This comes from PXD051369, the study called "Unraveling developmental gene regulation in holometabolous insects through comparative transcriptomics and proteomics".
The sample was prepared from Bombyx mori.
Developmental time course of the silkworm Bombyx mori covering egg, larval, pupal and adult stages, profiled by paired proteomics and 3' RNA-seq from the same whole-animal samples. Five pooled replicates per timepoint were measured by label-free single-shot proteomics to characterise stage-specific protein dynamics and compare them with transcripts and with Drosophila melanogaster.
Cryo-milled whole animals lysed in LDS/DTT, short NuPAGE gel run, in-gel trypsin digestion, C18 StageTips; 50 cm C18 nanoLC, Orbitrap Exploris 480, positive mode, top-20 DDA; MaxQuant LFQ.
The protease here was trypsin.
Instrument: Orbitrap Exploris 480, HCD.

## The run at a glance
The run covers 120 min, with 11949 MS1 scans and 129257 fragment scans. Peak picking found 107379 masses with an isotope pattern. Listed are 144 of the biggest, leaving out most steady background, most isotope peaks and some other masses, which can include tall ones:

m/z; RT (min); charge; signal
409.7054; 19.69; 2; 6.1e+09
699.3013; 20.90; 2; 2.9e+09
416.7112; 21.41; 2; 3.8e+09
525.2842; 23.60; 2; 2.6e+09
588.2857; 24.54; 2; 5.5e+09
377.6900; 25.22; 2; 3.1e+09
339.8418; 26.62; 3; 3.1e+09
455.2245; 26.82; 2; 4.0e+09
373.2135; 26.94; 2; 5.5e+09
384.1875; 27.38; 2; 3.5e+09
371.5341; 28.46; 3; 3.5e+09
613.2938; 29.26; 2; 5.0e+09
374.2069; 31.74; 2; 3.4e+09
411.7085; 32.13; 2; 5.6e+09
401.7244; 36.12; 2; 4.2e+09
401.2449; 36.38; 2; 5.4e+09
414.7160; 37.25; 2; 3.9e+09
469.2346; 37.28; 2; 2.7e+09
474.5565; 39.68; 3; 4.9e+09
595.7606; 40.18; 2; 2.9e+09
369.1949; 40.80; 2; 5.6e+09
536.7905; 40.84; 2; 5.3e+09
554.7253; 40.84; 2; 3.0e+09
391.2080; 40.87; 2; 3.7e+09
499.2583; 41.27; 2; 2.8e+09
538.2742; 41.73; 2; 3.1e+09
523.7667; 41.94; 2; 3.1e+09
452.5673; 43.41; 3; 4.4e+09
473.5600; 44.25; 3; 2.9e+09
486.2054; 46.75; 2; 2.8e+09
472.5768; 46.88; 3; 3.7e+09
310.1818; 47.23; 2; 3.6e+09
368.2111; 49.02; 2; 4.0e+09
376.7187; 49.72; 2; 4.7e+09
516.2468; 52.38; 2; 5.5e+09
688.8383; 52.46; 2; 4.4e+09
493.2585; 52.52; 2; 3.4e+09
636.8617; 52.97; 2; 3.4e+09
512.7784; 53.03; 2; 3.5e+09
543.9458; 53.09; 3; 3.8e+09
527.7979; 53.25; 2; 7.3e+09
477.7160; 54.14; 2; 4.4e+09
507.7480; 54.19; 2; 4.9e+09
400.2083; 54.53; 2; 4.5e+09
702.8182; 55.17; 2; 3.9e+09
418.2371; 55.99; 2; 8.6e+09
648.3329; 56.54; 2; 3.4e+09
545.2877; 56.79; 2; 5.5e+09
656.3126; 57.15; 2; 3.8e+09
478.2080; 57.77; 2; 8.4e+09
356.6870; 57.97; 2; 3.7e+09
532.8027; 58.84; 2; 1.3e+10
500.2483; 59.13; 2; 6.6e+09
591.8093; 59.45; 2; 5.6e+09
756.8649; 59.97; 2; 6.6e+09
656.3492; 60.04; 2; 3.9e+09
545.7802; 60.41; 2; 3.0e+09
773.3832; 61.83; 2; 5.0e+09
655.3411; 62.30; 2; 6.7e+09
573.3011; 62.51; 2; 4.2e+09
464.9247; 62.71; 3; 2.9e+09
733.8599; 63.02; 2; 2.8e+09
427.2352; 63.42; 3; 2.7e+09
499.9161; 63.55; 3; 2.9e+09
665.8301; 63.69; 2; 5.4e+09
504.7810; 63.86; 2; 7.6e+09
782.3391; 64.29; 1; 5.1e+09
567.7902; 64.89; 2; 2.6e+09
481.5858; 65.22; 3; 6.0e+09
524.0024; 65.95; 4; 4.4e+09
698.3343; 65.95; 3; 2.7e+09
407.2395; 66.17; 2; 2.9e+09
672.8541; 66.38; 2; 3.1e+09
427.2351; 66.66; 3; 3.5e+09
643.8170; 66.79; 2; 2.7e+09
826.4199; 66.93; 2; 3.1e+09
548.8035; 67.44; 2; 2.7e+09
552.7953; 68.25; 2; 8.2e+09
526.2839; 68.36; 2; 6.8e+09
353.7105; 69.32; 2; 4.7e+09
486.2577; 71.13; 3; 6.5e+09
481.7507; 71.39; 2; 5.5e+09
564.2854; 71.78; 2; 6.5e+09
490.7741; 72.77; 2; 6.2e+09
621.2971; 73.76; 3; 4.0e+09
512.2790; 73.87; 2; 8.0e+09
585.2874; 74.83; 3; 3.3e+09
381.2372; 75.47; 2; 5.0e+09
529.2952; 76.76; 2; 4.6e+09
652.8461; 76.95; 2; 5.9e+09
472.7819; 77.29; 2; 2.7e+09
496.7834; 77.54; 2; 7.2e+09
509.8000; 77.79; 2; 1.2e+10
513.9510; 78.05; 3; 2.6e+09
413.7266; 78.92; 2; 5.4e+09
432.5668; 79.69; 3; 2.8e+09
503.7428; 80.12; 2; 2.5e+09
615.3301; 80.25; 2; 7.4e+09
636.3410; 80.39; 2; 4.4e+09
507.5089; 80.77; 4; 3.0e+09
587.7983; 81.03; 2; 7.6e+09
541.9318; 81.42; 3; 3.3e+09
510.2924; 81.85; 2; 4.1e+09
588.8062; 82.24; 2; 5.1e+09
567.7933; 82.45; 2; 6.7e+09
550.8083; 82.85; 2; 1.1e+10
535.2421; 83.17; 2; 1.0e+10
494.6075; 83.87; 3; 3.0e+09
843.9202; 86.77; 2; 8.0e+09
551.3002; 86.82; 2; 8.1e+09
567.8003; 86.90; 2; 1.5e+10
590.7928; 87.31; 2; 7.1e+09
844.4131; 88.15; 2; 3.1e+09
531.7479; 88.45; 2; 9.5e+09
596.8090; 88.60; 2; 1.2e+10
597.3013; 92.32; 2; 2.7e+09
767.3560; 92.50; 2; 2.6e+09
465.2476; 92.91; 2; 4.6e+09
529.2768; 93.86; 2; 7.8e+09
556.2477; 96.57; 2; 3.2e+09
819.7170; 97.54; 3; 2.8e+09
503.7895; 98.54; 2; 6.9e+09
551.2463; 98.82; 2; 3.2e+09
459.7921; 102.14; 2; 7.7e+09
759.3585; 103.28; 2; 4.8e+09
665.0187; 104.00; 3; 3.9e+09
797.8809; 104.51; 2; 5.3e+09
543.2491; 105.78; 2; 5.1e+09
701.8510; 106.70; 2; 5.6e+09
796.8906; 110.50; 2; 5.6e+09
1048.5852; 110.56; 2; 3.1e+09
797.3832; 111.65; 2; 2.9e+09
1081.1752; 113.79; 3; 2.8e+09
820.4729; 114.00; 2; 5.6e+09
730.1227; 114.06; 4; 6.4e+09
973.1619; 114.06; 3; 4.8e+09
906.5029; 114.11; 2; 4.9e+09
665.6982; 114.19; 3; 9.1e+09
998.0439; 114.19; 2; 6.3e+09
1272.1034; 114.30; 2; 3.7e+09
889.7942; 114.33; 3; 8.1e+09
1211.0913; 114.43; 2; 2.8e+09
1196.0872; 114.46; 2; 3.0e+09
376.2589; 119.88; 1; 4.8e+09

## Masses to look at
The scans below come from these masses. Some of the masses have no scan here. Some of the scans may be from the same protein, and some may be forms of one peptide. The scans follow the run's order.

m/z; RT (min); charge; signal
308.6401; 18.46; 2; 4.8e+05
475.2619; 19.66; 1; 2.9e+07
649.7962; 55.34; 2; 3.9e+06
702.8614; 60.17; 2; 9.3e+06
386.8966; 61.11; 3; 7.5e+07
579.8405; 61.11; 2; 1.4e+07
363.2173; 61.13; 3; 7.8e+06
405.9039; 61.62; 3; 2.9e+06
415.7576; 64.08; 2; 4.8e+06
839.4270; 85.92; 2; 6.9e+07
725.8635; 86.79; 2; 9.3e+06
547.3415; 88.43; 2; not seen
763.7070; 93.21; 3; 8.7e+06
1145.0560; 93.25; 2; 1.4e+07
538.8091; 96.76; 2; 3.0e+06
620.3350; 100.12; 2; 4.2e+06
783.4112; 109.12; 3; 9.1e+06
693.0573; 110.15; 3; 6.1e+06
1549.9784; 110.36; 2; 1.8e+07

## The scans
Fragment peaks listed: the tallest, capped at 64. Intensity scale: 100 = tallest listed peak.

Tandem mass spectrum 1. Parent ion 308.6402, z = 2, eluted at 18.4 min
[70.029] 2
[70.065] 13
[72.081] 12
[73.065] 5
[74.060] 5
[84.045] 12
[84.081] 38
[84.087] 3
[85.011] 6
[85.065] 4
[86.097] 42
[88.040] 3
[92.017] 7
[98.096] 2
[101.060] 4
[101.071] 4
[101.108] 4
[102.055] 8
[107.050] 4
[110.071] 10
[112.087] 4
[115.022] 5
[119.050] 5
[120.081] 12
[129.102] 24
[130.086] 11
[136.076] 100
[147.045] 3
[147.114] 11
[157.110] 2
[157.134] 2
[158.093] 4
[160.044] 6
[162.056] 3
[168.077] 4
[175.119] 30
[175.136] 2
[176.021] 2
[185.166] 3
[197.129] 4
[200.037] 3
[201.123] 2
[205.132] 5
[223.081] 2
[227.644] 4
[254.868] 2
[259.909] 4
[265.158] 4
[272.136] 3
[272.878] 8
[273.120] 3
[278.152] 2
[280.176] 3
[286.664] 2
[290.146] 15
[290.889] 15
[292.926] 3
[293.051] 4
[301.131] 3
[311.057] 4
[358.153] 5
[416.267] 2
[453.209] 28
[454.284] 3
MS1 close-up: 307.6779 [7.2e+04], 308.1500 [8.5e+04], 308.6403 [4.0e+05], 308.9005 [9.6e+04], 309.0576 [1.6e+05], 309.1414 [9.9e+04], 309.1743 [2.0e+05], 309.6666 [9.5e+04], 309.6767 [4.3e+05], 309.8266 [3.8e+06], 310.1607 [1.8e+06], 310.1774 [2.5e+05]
Peptide candidates: unassigned

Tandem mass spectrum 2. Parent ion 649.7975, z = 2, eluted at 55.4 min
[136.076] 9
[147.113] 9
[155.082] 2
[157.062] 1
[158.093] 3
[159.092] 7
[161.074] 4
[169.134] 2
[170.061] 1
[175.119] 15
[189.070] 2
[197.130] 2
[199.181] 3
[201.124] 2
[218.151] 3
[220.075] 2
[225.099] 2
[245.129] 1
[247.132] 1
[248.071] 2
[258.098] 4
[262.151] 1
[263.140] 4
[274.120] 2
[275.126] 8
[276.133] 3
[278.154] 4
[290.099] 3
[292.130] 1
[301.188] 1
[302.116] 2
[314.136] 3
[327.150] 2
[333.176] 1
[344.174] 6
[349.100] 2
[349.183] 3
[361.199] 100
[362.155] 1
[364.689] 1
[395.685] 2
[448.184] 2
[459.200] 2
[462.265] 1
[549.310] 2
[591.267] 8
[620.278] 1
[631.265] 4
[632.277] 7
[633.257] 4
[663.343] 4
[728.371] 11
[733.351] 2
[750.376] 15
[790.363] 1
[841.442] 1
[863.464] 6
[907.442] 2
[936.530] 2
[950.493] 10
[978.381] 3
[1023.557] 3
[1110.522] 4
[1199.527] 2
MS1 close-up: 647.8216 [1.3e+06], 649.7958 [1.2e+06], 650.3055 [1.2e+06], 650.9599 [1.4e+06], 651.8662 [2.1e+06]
Peptide candidates:
  GMC[+57.0215]SLSNSLSSR, high
Peak annotations: y1 at 175.119 | y2 at 262.151 | y3 at 349.183 | y4 at 462.265 | y6 at 663.343 | y7 at 750.376 | y8 at 863.464 | y9 at 950.493 | y10 at 1110.522 | b2 at 189.070 | b3 at 349.100 | y1-NH3 at 158.093 | y7-NH3 at 733.351 | a2 at 161.074 | int. C[+57.0215]SLS at 448.184

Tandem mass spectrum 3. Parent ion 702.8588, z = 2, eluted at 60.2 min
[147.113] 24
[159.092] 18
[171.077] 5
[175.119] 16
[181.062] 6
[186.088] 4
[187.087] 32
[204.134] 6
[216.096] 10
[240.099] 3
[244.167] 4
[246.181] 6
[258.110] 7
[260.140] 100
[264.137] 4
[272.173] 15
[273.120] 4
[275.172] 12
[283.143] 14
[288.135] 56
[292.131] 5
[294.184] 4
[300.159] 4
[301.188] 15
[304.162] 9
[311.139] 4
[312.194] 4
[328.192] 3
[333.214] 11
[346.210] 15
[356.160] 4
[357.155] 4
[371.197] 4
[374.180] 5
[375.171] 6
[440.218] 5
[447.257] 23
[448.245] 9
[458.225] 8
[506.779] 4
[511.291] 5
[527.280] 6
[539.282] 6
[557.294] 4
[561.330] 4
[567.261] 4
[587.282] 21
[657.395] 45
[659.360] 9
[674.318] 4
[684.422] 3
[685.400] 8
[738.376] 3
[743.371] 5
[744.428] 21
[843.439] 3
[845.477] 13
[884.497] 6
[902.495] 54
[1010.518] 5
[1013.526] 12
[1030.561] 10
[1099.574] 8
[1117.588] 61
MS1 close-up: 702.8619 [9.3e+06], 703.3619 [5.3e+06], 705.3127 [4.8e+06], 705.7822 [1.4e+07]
Peptide candidates:
  TWSQGTSPLTAGAK, high
Peak annotations: y1 at 147.113 | y3 at 275.172 | y4 at 346.210 | y5 at 447.257 | y7 at 657.395 | y8 at 744.428 | y9 at 845.477 | y10 at 902.495 | y11 at 1030.561 | y12 at 1117.588 | b2 at 288.135 | b3 at 375.171 | y11-NH3 at 1013.526 | y11-H2O(2+) at 506.779 | y12-H2O at 1099.574 | b3-H2O at 357.155 | a2 at 260.140 | int. QG at 186.088 | int. SQ at 216.096 | int. SQG at 273.120 | int. PLT-H2O at 294.184 | int. PLT at 312.194 | int. PLTAGA at 511.291 | Imm-W at 159.092

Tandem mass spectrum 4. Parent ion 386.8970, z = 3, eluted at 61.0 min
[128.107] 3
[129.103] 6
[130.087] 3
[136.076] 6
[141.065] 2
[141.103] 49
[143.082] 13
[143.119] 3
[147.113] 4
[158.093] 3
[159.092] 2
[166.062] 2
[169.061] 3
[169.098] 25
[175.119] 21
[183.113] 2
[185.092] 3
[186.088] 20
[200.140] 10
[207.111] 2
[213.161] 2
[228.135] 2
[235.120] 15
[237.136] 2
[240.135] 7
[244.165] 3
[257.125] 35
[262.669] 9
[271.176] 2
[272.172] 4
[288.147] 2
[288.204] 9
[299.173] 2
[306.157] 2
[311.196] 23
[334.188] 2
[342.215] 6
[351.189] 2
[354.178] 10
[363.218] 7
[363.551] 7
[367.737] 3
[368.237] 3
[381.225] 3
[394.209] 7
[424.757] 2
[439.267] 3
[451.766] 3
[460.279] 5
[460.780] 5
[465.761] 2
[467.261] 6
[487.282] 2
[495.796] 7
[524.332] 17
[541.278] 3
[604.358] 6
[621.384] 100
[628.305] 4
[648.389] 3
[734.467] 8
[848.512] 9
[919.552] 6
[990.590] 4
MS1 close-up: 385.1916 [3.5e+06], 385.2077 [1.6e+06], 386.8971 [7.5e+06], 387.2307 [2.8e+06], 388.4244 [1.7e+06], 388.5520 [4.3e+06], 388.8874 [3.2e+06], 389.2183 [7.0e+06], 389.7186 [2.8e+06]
Peptide candidates:
  APAANLPHVLR, high
Peak annotations: y1 at 175.119 | y2 at 288.204 | y4 at 524.332 | y4(2+) at 262.669 | y5 at 621.384 | y5(2+) at 311.196 | y6 at 734.467 | y6(2+) at 367.737 | y7 at 848.512 | y7(2+) at 424.757 | y8 at 919.552 | y8(2+) at 460.279 | y9 at 990.590 | y9(2+) at 495.796 | y10(3+) at 363.218 | b2 at 169.098 | b3 at 240.135 | y1-NH3 at 158.093 | y2-NH3 at 271.176 | y5-NH3 at 604.358 | y8-NH3(2+) at 451.766 | y9-NH3(2+) at 487.282 | a2 at 141.103 | parent-NH3(3+) at 381.225 | int. AA at 143.082 | int. AN at 186.088 | int. NL-CO at 200.140 | int. VL at 213.161 | int. NL at 228.135 | int. PH at 235.120 | int. HV at 237.136 | int. AAN at 257.125 | int. ANL at 299.173 | int. PHV at 334.188 | int. PAAN at 354.178 | int. PAANL at 467.261 | y10(3+)+i at 363.551 | y8(2+)+i at 460.780

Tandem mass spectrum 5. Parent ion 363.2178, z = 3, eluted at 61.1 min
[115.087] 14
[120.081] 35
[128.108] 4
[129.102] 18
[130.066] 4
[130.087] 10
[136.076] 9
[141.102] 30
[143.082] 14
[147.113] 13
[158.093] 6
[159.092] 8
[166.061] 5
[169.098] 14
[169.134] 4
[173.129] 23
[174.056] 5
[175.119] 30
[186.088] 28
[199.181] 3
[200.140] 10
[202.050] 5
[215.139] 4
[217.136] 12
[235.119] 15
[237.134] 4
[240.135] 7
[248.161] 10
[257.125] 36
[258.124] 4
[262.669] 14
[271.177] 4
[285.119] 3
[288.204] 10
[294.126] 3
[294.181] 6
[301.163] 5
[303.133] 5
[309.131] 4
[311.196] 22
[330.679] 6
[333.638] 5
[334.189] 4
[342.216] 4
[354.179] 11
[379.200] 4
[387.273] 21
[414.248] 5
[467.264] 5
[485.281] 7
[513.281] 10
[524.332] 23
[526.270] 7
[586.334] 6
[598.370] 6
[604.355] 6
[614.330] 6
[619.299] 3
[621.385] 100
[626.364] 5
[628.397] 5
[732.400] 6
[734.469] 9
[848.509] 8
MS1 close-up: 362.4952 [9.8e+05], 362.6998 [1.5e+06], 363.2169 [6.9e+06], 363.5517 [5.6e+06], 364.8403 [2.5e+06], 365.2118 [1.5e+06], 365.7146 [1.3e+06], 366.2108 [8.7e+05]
Compared with scan 4, this peptide measures about 71.04 Da lighter. The two peak together, so the shorter may have broken off the longer in the ion source. The peaks in common include scan 4's y1, y2, y4, y4(2+), y5, y5(2+), y6 and y7. Shifted by that mass: that scan's b3 to 169.098 (b2 here).
Peptide candidates:
  PAANLPHVLR, high
Peak annotations: y1 at 175.119 | y2 at 288.204 | y3 at 387.273 | y4 at 524.332 | y4(2+) at 262.669 | y5 at 621.385 | y5(2+) at 311.196 | y6 at 734.469 | y7 at 848.509 | b2 at 169.098 | b3 at 240.135 | b4 at 354.179 | b5 at 467.264 | y1-NH3 at 158.093 | y2-NH3 at 271.177 | y5-NH3 at 604.355 | a2 at 141.102 | int. AA-CO at 115.087 | int. AA at 143.082 | int. AN at 186.088 | int. PH at 235.119 | int. HV at 237.134 | int. AAN at 257.125 | int. PHV at 334.189

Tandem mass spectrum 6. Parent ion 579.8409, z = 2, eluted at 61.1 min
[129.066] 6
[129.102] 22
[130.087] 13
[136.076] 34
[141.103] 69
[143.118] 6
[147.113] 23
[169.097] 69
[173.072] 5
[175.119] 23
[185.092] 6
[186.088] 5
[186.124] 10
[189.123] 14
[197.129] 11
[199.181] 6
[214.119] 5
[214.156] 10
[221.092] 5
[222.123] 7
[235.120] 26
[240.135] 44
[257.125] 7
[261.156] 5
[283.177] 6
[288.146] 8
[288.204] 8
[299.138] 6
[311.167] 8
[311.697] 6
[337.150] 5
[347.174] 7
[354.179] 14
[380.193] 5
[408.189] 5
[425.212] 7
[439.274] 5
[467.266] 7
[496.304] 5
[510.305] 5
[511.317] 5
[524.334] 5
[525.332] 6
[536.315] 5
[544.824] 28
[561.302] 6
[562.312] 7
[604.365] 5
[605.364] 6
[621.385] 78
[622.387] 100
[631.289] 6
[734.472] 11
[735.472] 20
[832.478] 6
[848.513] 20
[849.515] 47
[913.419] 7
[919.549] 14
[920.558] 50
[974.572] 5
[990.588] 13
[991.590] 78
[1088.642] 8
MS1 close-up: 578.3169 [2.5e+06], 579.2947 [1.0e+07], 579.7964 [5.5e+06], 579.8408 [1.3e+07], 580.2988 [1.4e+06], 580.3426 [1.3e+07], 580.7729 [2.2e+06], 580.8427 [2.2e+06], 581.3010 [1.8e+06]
Same neutral mass as scan 4, at another charge and at about the same time. The peaks in common include scan 4's y1, y2, y4, y5, y6, y7, y8 and y9.
Peptide candidates:
  APAANLPHVLR, high
Peak annotations: y1 at 175.119 | y2 at 288.204 | y4 at 524.334 | y5 at 621.385 | y6 at 734.472 | y7 at 848.513 | y8 at 919.549 | y9 at 990.588 | b2 at 169.097 | b3 at 240.135 | b5 at 425.212 | b3-H2O at 222.123 | b5-NH3 at 408.189 | a2 at 141.103 | int. AAN at 257.125 | int. PAAN at 354.179 | int. PAANL at 467.266

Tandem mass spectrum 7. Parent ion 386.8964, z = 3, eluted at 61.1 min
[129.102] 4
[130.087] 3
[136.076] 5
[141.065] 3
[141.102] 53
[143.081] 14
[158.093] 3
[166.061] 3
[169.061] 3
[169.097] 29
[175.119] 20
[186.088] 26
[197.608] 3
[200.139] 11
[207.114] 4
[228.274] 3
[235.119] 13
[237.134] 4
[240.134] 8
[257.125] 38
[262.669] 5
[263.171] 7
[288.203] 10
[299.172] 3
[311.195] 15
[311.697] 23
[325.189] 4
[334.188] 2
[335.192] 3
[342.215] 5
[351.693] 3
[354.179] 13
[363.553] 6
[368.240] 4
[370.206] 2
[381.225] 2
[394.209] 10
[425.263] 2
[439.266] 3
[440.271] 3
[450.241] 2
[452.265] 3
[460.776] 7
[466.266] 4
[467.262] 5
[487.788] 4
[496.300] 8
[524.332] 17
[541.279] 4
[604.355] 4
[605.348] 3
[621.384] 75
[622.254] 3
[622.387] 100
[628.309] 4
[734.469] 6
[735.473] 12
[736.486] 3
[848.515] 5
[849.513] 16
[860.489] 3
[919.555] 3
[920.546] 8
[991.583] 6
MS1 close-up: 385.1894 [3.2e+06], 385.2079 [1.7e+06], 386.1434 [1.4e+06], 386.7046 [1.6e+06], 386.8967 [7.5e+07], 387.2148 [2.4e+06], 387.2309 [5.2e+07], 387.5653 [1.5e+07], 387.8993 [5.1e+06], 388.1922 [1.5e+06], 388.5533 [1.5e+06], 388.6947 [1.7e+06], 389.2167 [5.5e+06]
Same neutral mass as scan 6, in a different charge state and at about the same time. The peaks in common include scan 6's b3, y1, y2, y4, y5, y6, y7 and y8.
Peptide candidates:
  APAANLPHVLR, high
Peak annotations: y1 at 175.119 | y2 at 288.203 | y4 at 524.332 | y4(2+) at 262.669 | y5 at 621.384 | y5(2+) at 311.195 | y6 at 734.469 | y7 at 848.515 | y8 at 919.555 | b2 at 169.097 | b3 at 240.134 | y1-NH3 at 158.093 | y5-NH3 at 604.355 | a2 at 141.102 | parent-NH3(3+) at 381.225 | int. AAN at 257.125 | int. ANL at 299.172 | int. NLP at 325.189 | int. PHV at 334.188 | int. PAAN at 354.179 | int. PAANL at 467.262

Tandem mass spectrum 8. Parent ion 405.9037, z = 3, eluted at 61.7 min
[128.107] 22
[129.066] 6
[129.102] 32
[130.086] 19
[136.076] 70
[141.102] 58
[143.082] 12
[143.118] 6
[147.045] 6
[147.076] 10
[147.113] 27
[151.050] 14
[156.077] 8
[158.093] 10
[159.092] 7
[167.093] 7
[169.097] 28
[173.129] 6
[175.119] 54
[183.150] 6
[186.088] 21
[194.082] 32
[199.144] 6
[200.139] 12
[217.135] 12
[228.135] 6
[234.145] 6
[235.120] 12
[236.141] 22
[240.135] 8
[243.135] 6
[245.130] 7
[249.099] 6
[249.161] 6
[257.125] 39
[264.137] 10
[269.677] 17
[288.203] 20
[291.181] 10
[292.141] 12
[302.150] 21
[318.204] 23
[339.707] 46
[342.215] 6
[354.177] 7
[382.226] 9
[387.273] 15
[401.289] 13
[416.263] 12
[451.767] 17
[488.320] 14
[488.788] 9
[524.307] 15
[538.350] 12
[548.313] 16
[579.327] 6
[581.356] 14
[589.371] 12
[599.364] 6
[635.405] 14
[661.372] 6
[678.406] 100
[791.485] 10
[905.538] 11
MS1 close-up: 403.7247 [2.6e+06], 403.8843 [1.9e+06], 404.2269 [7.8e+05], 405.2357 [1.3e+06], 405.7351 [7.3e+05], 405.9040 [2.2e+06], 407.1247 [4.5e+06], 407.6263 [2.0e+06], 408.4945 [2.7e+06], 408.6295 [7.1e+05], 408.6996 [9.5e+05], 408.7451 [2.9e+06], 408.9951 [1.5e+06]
Compared with scan 4, this peptide measures about 57.02 Da heavier. Recurring here: scan 4's b2, b3, y1 and y2. Shifted by that mass, divided by the ion's charge: scan 4's y4 to 581.356, y4(2+) to 291.181, y5 to 678.406, y5(2+) to 339.707, y6 to 791.485.
Peptide candidates:
  APAANLPH[+57.0215]VLR, fairly high
Peak annotations: y1 at 175.119 | y2 at 288.203 | y3 at 387.273 | y4 at 581.356 | y4(2+) at 291.181 | y5 at 678.406 | y5(2+) at 339.707 | y6 at 791.485 | y7 at 905.538 | y8(2+) at 488.788 | y9(2+) at 524.307 | y10(3+) at 382.226 | b2 at 169.097 | b3 at 240.135 | y1-NH3 at 158.093 | y5-NH3 at 661.372 | a2 at 141.102 | int. AAN at 257.125 | int. PAAN at 354.177

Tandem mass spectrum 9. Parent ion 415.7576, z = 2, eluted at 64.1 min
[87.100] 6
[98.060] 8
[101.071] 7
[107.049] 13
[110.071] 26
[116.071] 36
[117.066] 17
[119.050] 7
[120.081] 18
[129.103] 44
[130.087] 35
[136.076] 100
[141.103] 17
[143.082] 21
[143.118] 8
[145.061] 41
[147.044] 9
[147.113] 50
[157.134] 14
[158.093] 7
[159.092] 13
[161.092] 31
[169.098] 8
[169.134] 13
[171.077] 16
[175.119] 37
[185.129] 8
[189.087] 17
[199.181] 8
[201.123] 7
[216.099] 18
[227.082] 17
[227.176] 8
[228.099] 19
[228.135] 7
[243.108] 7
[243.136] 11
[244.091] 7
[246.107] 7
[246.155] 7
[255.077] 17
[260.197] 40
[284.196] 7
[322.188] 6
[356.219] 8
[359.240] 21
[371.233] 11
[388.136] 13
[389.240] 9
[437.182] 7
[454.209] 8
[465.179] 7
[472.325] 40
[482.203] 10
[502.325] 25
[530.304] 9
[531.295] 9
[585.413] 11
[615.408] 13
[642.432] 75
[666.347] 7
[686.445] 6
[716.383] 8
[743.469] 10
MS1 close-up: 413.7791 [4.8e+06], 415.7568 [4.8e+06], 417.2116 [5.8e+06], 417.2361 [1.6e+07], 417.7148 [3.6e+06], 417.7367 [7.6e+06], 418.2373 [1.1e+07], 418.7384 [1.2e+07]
Peptide candidates:
  GSTLAILR, low
Peak annotations: y1 at 175.119 | y4 at 472.325 | y5 at 585.413 | y6 at 686.445 | b2 at 145.061 | b3 at 246.107 | y1-NH3 at 158.093 | b3-H2O at 228.099 | a2 at 117.066
Likely co-fragmented peptide: SGAIIELK, 2+, precursor 415.75. Ions: y1 at 147.113 | b3 at 216.099 | y2 at 260.197 | y3 at 389.240 | y4 at 502.325 | y5 at 615.408 | y7 at 743.469

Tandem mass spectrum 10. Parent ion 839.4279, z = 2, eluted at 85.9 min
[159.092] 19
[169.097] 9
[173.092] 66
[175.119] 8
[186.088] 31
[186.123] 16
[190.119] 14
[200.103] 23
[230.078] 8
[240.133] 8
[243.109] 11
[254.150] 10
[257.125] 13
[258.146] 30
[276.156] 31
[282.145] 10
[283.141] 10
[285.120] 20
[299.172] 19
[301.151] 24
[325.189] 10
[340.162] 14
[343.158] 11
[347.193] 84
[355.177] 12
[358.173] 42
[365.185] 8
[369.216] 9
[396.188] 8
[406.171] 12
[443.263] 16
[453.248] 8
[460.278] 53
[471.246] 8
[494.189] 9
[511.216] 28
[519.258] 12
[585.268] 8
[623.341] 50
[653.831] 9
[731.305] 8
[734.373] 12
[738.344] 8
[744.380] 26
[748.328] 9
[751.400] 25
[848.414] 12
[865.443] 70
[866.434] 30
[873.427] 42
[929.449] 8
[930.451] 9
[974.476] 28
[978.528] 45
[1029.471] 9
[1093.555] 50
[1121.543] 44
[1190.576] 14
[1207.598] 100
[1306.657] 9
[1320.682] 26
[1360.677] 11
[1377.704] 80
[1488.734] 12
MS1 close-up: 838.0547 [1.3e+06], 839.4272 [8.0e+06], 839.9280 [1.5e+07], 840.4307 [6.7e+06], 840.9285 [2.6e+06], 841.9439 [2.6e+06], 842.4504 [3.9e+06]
Peptide candidates:
  TAQGLNDLNQYLAEK, high
Peak annotations: y2 at 276.156 | y3 at 347.193 | y4 at 460.278 | y5 at 623.341 | y6 at 751.400 | y7 at 865.443 | y8 at 978.528 | y9 at 1093.555 | y10 at 1207.598 | y11 at 1320.682 | y12 at 1377.704 | b2 at 173.092 | b3 at 301.151 | b4 at 358.173 | y2-H2O at 258.146 | y6-NH3 at 734.373 | y7-NH3 at 848.414 | y10-NH3 at 1190.576 | y12-NH3 at 1360.677 | y13-NH3 at 1488.734 | y13-H2O(2+) at 744.380 | b3-H2O at 283.141 | b4-H2O at 340.162 | b5-H2O at 453.248 | int. QG at 186.088 | int. AQ at 200.103 | int. ND at 230.078 | int. NQ at 243.109 | int. AQG at 257.125 | int. QGL at 299.172 | int. NQY at 406.171 | int. LNQY at 519.258

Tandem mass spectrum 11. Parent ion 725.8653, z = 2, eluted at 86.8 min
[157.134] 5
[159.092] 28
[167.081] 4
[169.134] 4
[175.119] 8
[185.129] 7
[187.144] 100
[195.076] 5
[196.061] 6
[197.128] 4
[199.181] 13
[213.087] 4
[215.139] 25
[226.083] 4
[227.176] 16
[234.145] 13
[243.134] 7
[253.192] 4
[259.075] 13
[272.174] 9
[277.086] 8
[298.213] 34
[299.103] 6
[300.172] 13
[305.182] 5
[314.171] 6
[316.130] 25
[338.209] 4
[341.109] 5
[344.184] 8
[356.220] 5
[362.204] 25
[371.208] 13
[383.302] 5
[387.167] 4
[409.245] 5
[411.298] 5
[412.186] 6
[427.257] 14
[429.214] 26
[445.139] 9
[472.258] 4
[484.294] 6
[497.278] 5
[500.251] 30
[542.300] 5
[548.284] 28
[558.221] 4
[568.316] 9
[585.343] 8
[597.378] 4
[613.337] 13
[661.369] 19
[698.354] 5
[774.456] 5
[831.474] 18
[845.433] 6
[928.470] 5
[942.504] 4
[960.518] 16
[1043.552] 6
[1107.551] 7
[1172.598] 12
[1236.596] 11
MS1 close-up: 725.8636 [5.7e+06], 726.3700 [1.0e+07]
Peptide candidates:
  TIEM[+15.9949]EGLLWGASK, high
Peak annotations: y2 at 234.145 | y3 at 305.182 | y4 at 362.204 | y5 at 548.284 | y6 at 661.369 | y7 at 774.456 | y8 at 831.474 | y9 at 960.518 | y10 at 1107.551 | y11 at 1236.596 | b2 at 215.139 | b3 at 344.184 | y9-H2O at 942.504 | y10-CH4SO at 1043.552 | y11-CH4SO at 1172.598 | b2-H2O at 197.128 | a2 at 187.144 | int. LL-CO at 199.181 | int. LL at 227.176 | int. IE at 243.134 | int. EM[+15.9949]-H2O at 259.075 | int. LW-CO at 272.174 | int. EM[+15.9949] at 277.086 | int. LW at 300.172 | Imm-W at 159.092

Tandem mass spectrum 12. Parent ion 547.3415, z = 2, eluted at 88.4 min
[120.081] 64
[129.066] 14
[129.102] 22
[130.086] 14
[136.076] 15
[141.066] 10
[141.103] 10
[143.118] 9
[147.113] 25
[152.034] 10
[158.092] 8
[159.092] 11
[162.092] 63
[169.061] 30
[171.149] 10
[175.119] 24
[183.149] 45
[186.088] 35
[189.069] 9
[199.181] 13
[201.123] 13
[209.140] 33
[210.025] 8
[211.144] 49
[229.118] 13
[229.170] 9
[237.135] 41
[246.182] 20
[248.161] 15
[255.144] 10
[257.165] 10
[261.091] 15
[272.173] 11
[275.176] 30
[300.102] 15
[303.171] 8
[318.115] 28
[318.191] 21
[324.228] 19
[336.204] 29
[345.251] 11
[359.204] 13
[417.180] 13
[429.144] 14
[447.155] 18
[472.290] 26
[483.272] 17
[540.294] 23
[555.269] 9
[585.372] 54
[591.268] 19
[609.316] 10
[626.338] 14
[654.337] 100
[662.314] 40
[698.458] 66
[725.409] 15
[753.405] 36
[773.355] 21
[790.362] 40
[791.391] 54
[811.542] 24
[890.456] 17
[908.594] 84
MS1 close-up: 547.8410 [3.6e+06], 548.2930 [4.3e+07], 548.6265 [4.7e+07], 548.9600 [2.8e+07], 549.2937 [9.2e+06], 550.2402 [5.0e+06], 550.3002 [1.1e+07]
Peptide candidates:
  GQPLILLSPR, high
Peak annotations: y1 at 175.119 | y2 at 272.173 | y3 at 359.204 | y4 at 472.290 | y5 at 585.372 | y6 at 698.458 | y7 at 811.542 | y8 at 908.594 | b2 at 186.088 | b2-NH3 at 169.061 | a2 at 158.092 | a3 at 255.144 | int. PLI at 324.228
Likely co-fragmented peptide: HVVFGNVVEGMEVVK, 3+, precursor 548.29. Ions: y1 at 147.113 | b2 at 237.135 | y2 at 246.182 | b3 at 336.204 | y3 at 345.251 | b4 at 483.272 | b5 at 540.294 | b6 at 654.337 | b7 at 753.405

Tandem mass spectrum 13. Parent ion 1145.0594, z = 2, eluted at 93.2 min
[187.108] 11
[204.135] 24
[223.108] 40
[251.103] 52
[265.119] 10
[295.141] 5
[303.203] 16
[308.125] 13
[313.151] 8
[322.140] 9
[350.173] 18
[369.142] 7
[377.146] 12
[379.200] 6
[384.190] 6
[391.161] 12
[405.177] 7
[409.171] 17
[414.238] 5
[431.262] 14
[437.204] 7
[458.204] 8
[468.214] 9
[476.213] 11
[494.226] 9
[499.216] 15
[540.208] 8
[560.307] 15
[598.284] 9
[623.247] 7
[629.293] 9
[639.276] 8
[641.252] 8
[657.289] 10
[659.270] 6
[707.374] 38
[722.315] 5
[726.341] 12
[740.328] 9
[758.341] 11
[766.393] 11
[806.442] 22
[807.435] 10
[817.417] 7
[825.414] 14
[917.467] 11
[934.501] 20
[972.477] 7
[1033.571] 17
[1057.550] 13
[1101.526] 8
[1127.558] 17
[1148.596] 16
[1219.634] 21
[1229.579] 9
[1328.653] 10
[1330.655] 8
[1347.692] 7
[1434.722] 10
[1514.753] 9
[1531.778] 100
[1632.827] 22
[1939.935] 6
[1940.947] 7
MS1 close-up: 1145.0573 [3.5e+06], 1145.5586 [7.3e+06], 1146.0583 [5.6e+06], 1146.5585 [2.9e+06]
Peptide candidates:
  SYVSGYTPSQADVQVFEQVGK, high
Peak annotations: y2 at 204.135 | y3 at 303.203 | y4 at 431.262 | y5 at 560.307 | y6 at 707.374 | y7 at 806.442 | y8 at 934.501 | y9 at 1033.571 | y10 at 1148.596 | y11 at 1219.634 | y12 at 1347.692 | y13 at 1434.722 | y14 at 1531.778 | y14(2+) at 766.393 | y15 at 1632.827 | y18 at 1939.935 | b2 at 251.103 | b3 at 350.173 | b4 at 437.204 | b5 at 494.226 | b6 at 657.289 | b7 at 758.341 | y2-NH3 at 187.108 | y4-NH3 at 414.238 | y8-NH3 at 917.467 | y12-NH3 at 1330.655 | y14-NH3 at 1514.753 | b5-H2O at 476.213 | b6-H2O at 639.276 | b7-H2O at 740.328 | a2 at 223.108 | a6 at 629.293 | int. YT at 265.119 | int. PSQ-H2O at 295.141 | int. SGY at 308.125 | int. PSQ at 313.151 | int. GYT at 322.140 | int. PSQA at 384.190 | int. FEQ at 405.177 | int. SGYT at 409.171 | int. PSQAD at 499.216 | int. PSQADV at 598.284 | y18+i at 1940.947

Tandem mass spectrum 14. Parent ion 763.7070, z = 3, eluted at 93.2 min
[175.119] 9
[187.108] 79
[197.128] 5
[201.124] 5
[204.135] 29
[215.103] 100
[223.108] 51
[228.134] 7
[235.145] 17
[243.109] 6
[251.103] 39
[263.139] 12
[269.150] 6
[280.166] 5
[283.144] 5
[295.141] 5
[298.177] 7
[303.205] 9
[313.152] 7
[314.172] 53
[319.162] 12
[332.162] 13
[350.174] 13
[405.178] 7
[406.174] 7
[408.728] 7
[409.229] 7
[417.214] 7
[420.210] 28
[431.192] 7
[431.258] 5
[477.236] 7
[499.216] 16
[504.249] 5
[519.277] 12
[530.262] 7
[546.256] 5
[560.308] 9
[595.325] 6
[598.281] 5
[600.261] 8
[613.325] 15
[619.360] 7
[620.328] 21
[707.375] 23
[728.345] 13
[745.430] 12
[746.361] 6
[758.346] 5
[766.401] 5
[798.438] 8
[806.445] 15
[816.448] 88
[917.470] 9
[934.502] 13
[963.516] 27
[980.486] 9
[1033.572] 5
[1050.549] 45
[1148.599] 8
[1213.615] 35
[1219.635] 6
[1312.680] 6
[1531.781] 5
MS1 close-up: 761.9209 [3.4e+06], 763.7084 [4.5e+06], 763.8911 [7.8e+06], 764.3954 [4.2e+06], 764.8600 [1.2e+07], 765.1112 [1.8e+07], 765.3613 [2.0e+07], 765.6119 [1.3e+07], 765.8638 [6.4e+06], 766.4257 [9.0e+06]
The same neutral mass as scan 13, in a different charge state and at about the same time. Recurring here: scan 13's y6, y7, y8, y9, y10, y11, y14 and y14(2+).
Peptide candidates:
  SYVSGYTPSQADVQVFEQVGK, high
Peak annotations: y2 at 204.135 | y3 at 303.205 | y4 at 431.258 | y5 at 560.308 | y6 at 707.375 | y7 at 806.445 | y8 at 934.502 | y9 at 1033.572 | y10 at 1148.599 | y11 at 1219.635 | y14 at 1531.781 | y14(2+) at 766.401 | b2 at 251.103 | b3 at 350.174 | b7 at 758.346 | y2-NH3 at 187.108 | y8-NH3 at 917.470 | b3-H2O at 332.162 | a2 at 223.108 | int. PSQ-H2O at 295.141 | int. PSQ at 313.152 | int. FEQ at 405.178 | int. PSQAD at 499.216 | int. QVFE at 504.249 | int. PSQADV at 598.281

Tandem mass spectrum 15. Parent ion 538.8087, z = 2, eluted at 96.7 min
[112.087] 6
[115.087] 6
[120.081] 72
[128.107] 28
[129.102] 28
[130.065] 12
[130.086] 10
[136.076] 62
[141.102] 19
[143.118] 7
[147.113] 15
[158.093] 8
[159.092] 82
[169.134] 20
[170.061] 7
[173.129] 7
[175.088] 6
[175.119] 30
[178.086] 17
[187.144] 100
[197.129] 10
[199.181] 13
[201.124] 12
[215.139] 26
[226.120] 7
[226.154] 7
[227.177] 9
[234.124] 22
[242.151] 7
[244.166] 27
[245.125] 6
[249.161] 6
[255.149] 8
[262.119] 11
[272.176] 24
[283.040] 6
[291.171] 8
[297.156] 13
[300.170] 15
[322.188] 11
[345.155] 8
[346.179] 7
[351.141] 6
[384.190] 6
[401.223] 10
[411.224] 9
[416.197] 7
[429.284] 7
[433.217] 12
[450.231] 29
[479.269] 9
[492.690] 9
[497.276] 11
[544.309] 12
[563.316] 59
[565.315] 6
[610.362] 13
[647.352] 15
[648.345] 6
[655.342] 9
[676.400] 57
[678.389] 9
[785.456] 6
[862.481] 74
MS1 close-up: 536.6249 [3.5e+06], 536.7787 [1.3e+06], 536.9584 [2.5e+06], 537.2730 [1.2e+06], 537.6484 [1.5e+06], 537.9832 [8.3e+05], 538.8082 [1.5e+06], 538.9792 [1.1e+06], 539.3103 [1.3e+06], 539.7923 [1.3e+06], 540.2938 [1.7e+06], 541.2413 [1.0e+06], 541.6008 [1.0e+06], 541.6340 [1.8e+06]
Peptide candidates:
  TLWLLSTSR, high
Peak annotations: y1 at 175.119 | y4 at 450.231 | y5 at 563.316 | y6 at 676.400 | y7 at 862.481 | b2 at 215.139 | b3 at 401.223 | y1-NH3 at 158.093 | y2-NH3 at 245.125 | b2-H2O at 197.129 | a2 at 187.144 | int. LS-CO at 173.129 | int. LL-CO at 199.181 | int. LS at 201.124 | int. LL at 227.177 | int. LW-CO at 272.176 | int. LW at 300.170 | Imm-R-NH3 at 112.087 | Imm-W at 159.092

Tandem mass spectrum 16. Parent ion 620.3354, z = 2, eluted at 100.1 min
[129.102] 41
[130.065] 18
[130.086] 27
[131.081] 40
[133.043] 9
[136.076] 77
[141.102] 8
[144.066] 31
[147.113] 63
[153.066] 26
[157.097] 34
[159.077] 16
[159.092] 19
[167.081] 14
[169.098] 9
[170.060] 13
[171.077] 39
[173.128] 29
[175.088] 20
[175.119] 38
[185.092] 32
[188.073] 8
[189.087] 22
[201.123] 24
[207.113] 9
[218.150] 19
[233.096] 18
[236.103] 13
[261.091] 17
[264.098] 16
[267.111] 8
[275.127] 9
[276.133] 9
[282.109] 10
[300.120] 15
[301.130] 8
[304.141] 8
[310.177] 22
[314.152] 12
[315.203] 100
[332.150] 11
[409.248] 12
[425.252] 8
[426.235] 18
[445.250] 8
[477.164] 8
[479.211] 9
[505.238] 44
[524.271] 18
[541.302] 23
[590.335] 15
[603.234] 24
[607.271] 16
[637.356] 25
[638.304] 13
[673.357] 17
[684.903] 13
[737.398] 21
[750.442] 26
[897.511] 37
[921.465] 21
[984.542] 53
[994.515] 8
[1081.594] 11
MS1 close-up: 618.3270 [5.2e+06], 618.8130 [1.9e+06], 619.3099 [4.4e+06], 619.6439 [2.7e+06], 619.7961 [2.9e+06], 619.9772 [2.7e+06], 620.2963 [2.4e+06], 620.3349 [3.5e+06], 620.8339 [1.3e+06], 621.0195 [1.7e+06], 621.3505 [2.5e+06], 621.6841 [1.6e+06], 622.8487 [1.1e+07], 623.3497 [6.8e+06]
Peptide candidates:
  SAPSFLLDVYK, high
Peak annotations: y1 at 147.113 | y2 at 310.177 | y3 at 409.248 | y4 at 524.271 | y5 at 637.356 | y6 at 750.442 | y7 at 897.511 | y8 at 984.542 | y9 at 1081.594 | y9(2+) at 541.302 | b2 at 159.077 | y1-H2O at 129.102 | y1-NH3 at 130.086 | a2 at 131.081 | int. PSFLLD at 673.357 | Imm-Y at 136.076

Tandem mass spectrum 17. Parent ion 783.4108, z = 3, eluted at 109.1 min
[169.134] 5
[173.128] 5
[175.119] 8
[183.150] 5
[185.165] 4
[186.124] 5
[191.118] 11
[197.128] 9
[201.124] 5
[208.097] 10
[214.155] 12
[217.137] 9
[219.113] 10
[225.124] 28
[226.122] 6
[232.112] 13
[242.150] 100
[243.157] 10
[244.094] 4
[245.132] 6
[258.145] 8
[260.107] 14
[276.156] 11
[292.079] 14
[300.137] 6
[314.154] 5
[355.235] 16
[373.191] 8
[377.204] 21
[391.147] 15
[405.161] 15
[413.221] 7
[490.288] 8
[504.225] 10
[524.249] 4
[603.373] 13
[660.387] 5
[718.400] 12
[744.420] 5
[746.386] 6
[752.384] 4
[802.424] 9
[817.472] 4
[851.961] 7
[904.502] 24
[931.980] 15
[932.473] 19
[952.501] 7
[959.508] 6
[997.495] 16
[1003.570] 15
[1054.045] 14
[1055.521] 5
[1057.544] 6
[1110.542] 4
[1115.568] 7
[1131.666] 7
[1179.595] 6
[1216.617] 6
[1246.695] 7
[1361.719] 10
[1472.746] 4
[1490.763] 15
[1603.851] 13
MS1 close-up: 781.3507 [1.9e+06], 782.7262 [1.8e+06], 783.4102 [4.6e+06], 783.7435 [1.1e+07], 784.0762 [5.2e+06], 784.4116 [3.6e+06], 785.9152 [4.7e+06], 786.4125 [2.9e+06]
Peptide candidates:
  LQIMC[+57.0215]VIEDDKVSVDLLTEK, high
Peak annotations: y2 at 276.156 | y3 at 377.204 | y4 at 490.288 | y5 at 603.373 | y6 at 718.400 | y7 at 817.472 | y8 at 904.502 | y9 at 1003.570 | y10 at 1131.666 | y11 at 1246.695 | y12 at 1361.719 | y13 at 1490.763 | y14 at 1603.851 | y14(2+) at 802.424 | y15(2+) at 851.961 | y16(2+) at 931.980 | y17(2+) at 997.495 | y18(2+) at 1054.045 | b2 at 242.150 | b3 at 355.235 | y2-H2O at 258.145 | y13-H2O at 1472.746 | b2-NH3 at 225.124 | a2 at 214.155 | int. IM-CO at 217.137 | int. C[+57.0215]V-CO at 232.112 | int. IM at 245.132 | int. C[+57.0215]V at 260.107 | int. MC[+57.0215] at 292.079 | int. QIM at 373.191 | int. MC[+57.0215]V at 391.147 | int. IMC[+57.0215] at 405.161

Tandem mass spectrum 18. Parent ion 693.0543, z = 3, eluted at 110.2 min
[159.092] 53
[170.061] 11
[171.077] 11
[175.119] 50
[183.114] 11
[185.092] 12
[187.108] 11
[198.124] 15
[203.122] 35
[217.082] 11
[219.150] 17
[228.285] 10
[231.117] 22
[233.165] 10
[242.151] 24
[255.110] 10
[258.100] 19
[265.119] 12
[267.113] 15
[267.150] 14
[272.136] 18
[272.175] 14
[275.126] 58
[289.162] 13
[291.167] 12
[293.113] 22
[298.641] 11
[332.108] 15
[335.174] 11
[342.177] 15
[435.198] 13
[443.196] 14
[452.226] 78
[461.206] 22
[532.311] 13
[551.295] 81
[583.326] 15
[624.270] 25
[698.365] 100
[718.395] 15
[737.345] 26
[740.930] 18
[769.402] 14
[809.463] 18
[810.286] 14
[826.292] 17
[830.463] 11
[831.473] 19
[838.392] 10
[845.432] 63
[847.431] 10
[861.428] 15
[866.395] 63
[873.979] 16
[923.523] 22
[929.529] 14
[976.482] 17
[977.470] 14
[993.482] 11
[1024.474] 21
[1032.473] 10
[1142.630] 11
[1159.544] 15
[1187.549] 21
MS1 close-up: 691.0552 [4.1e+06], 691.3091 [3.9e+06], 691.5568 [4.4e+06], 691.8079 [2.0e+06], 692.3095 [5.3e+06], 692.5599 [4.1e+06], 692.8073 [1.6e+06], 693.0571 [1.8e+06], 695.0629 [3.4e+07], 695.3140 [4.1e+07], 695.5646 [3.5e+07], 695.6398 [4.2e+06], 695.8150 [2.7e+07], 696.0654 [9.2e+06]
Peptide candidates:
  MVVEHEILDLLGLGERPR picked at isotope +1, medium
Peak annotations: y1 at 175.119 | y2 at 272.175 | y13(2+) at 740.930 | y14(2+) at 809.463 | y15(2+) at 873.979 | y16(2+) at 923.523 | b2 at 231.117 | b5(2+) at 298.641 | a2 at 203.122

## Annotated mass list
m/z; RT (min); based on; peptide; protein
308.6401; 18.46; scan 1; unknown; -
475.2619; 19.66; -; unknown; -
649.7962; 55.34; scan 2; GMC[+57.0215]SLSNSLSSR; STAS domain-containing protein (A0A8R2AME5)
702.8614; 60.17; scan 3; TWSQGTSPLTAGAK; Elongation factor 1-beta' (P29522)
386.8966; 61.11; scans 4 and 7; APAANLPHVLR; Elongation factor 1-beta' (P29522)
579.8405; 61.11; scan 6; APAANLPHVLR; Elongation factor 1-beta' (P29522)
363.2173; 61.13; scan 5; PAANLPHVLR; Elongation factor 1-beta' (P29522)
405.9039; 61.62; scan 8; APAANLPH[+57.0215]VLR; Elongation factor 1-beta' (P29522)
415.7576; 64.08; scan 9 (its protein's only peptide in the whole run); GSTLAILR (uncertain); Uncharacterized protein (A0A8R2HR74), if the peptide is right (rests on one peptide)
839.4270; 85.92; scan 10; TAQGLNDLNQYLAEK; Elongation factor 1-beta' (P29522)
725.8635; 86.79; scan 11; TIEM[+15.9949]EGLLWGASK; Elongation factor 1-beta' (P29522)
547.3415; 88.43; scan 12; GQPLILLSPR; STAS domain-containing protein (A0A8R2AME5)
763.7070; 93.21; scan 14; SYVSGYTPSQADVQVFEQVGK; Elongation factor 1-beta' (P29522)
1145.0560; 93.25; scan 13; SYVSGYTPSQADVQVFEQVGK; Elongation factor 1-beta' (P29522)
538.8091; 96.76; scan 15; TLWLLSTSR; STAS domain-containing protein (A0A8R2AME5)
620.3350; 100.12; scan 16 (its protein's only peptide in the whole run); SAPSFLLDVYK; TGF-beta family profile domain-containing protein (A0A8R1WLT1) (rests on one peptide)
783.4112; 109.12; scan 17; LQIMC[+57.0215]VIEDDKVSVDLLTEK; Elongation factor 1-beta' (P29522)
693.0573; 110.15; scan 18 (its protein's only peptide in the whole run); MVVEHEILDLLGLGERPR picked at isotope +1 (uncertain); TGF-beta family profile domain-containing protein (A0A8R1WLT1), if the peptide is right (rests on one peptide)
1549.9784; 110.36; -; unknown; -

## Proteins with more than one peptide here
- Scans 2, 12 and 15: 3 peptides of STAS domain-containing protein (A0A8R2AME5). These scans cover residues 223-231 and 521-542 of its 633 residues.
- Scans 3, 4, 5, 6, 7, 8, 10, 11, 13, 14 and 17: 7 peptides of Elongation factor 1-beta' (P29522). These scans cover residues 8-54, 69-82, 161-173 and 184-203 of its 222 residues.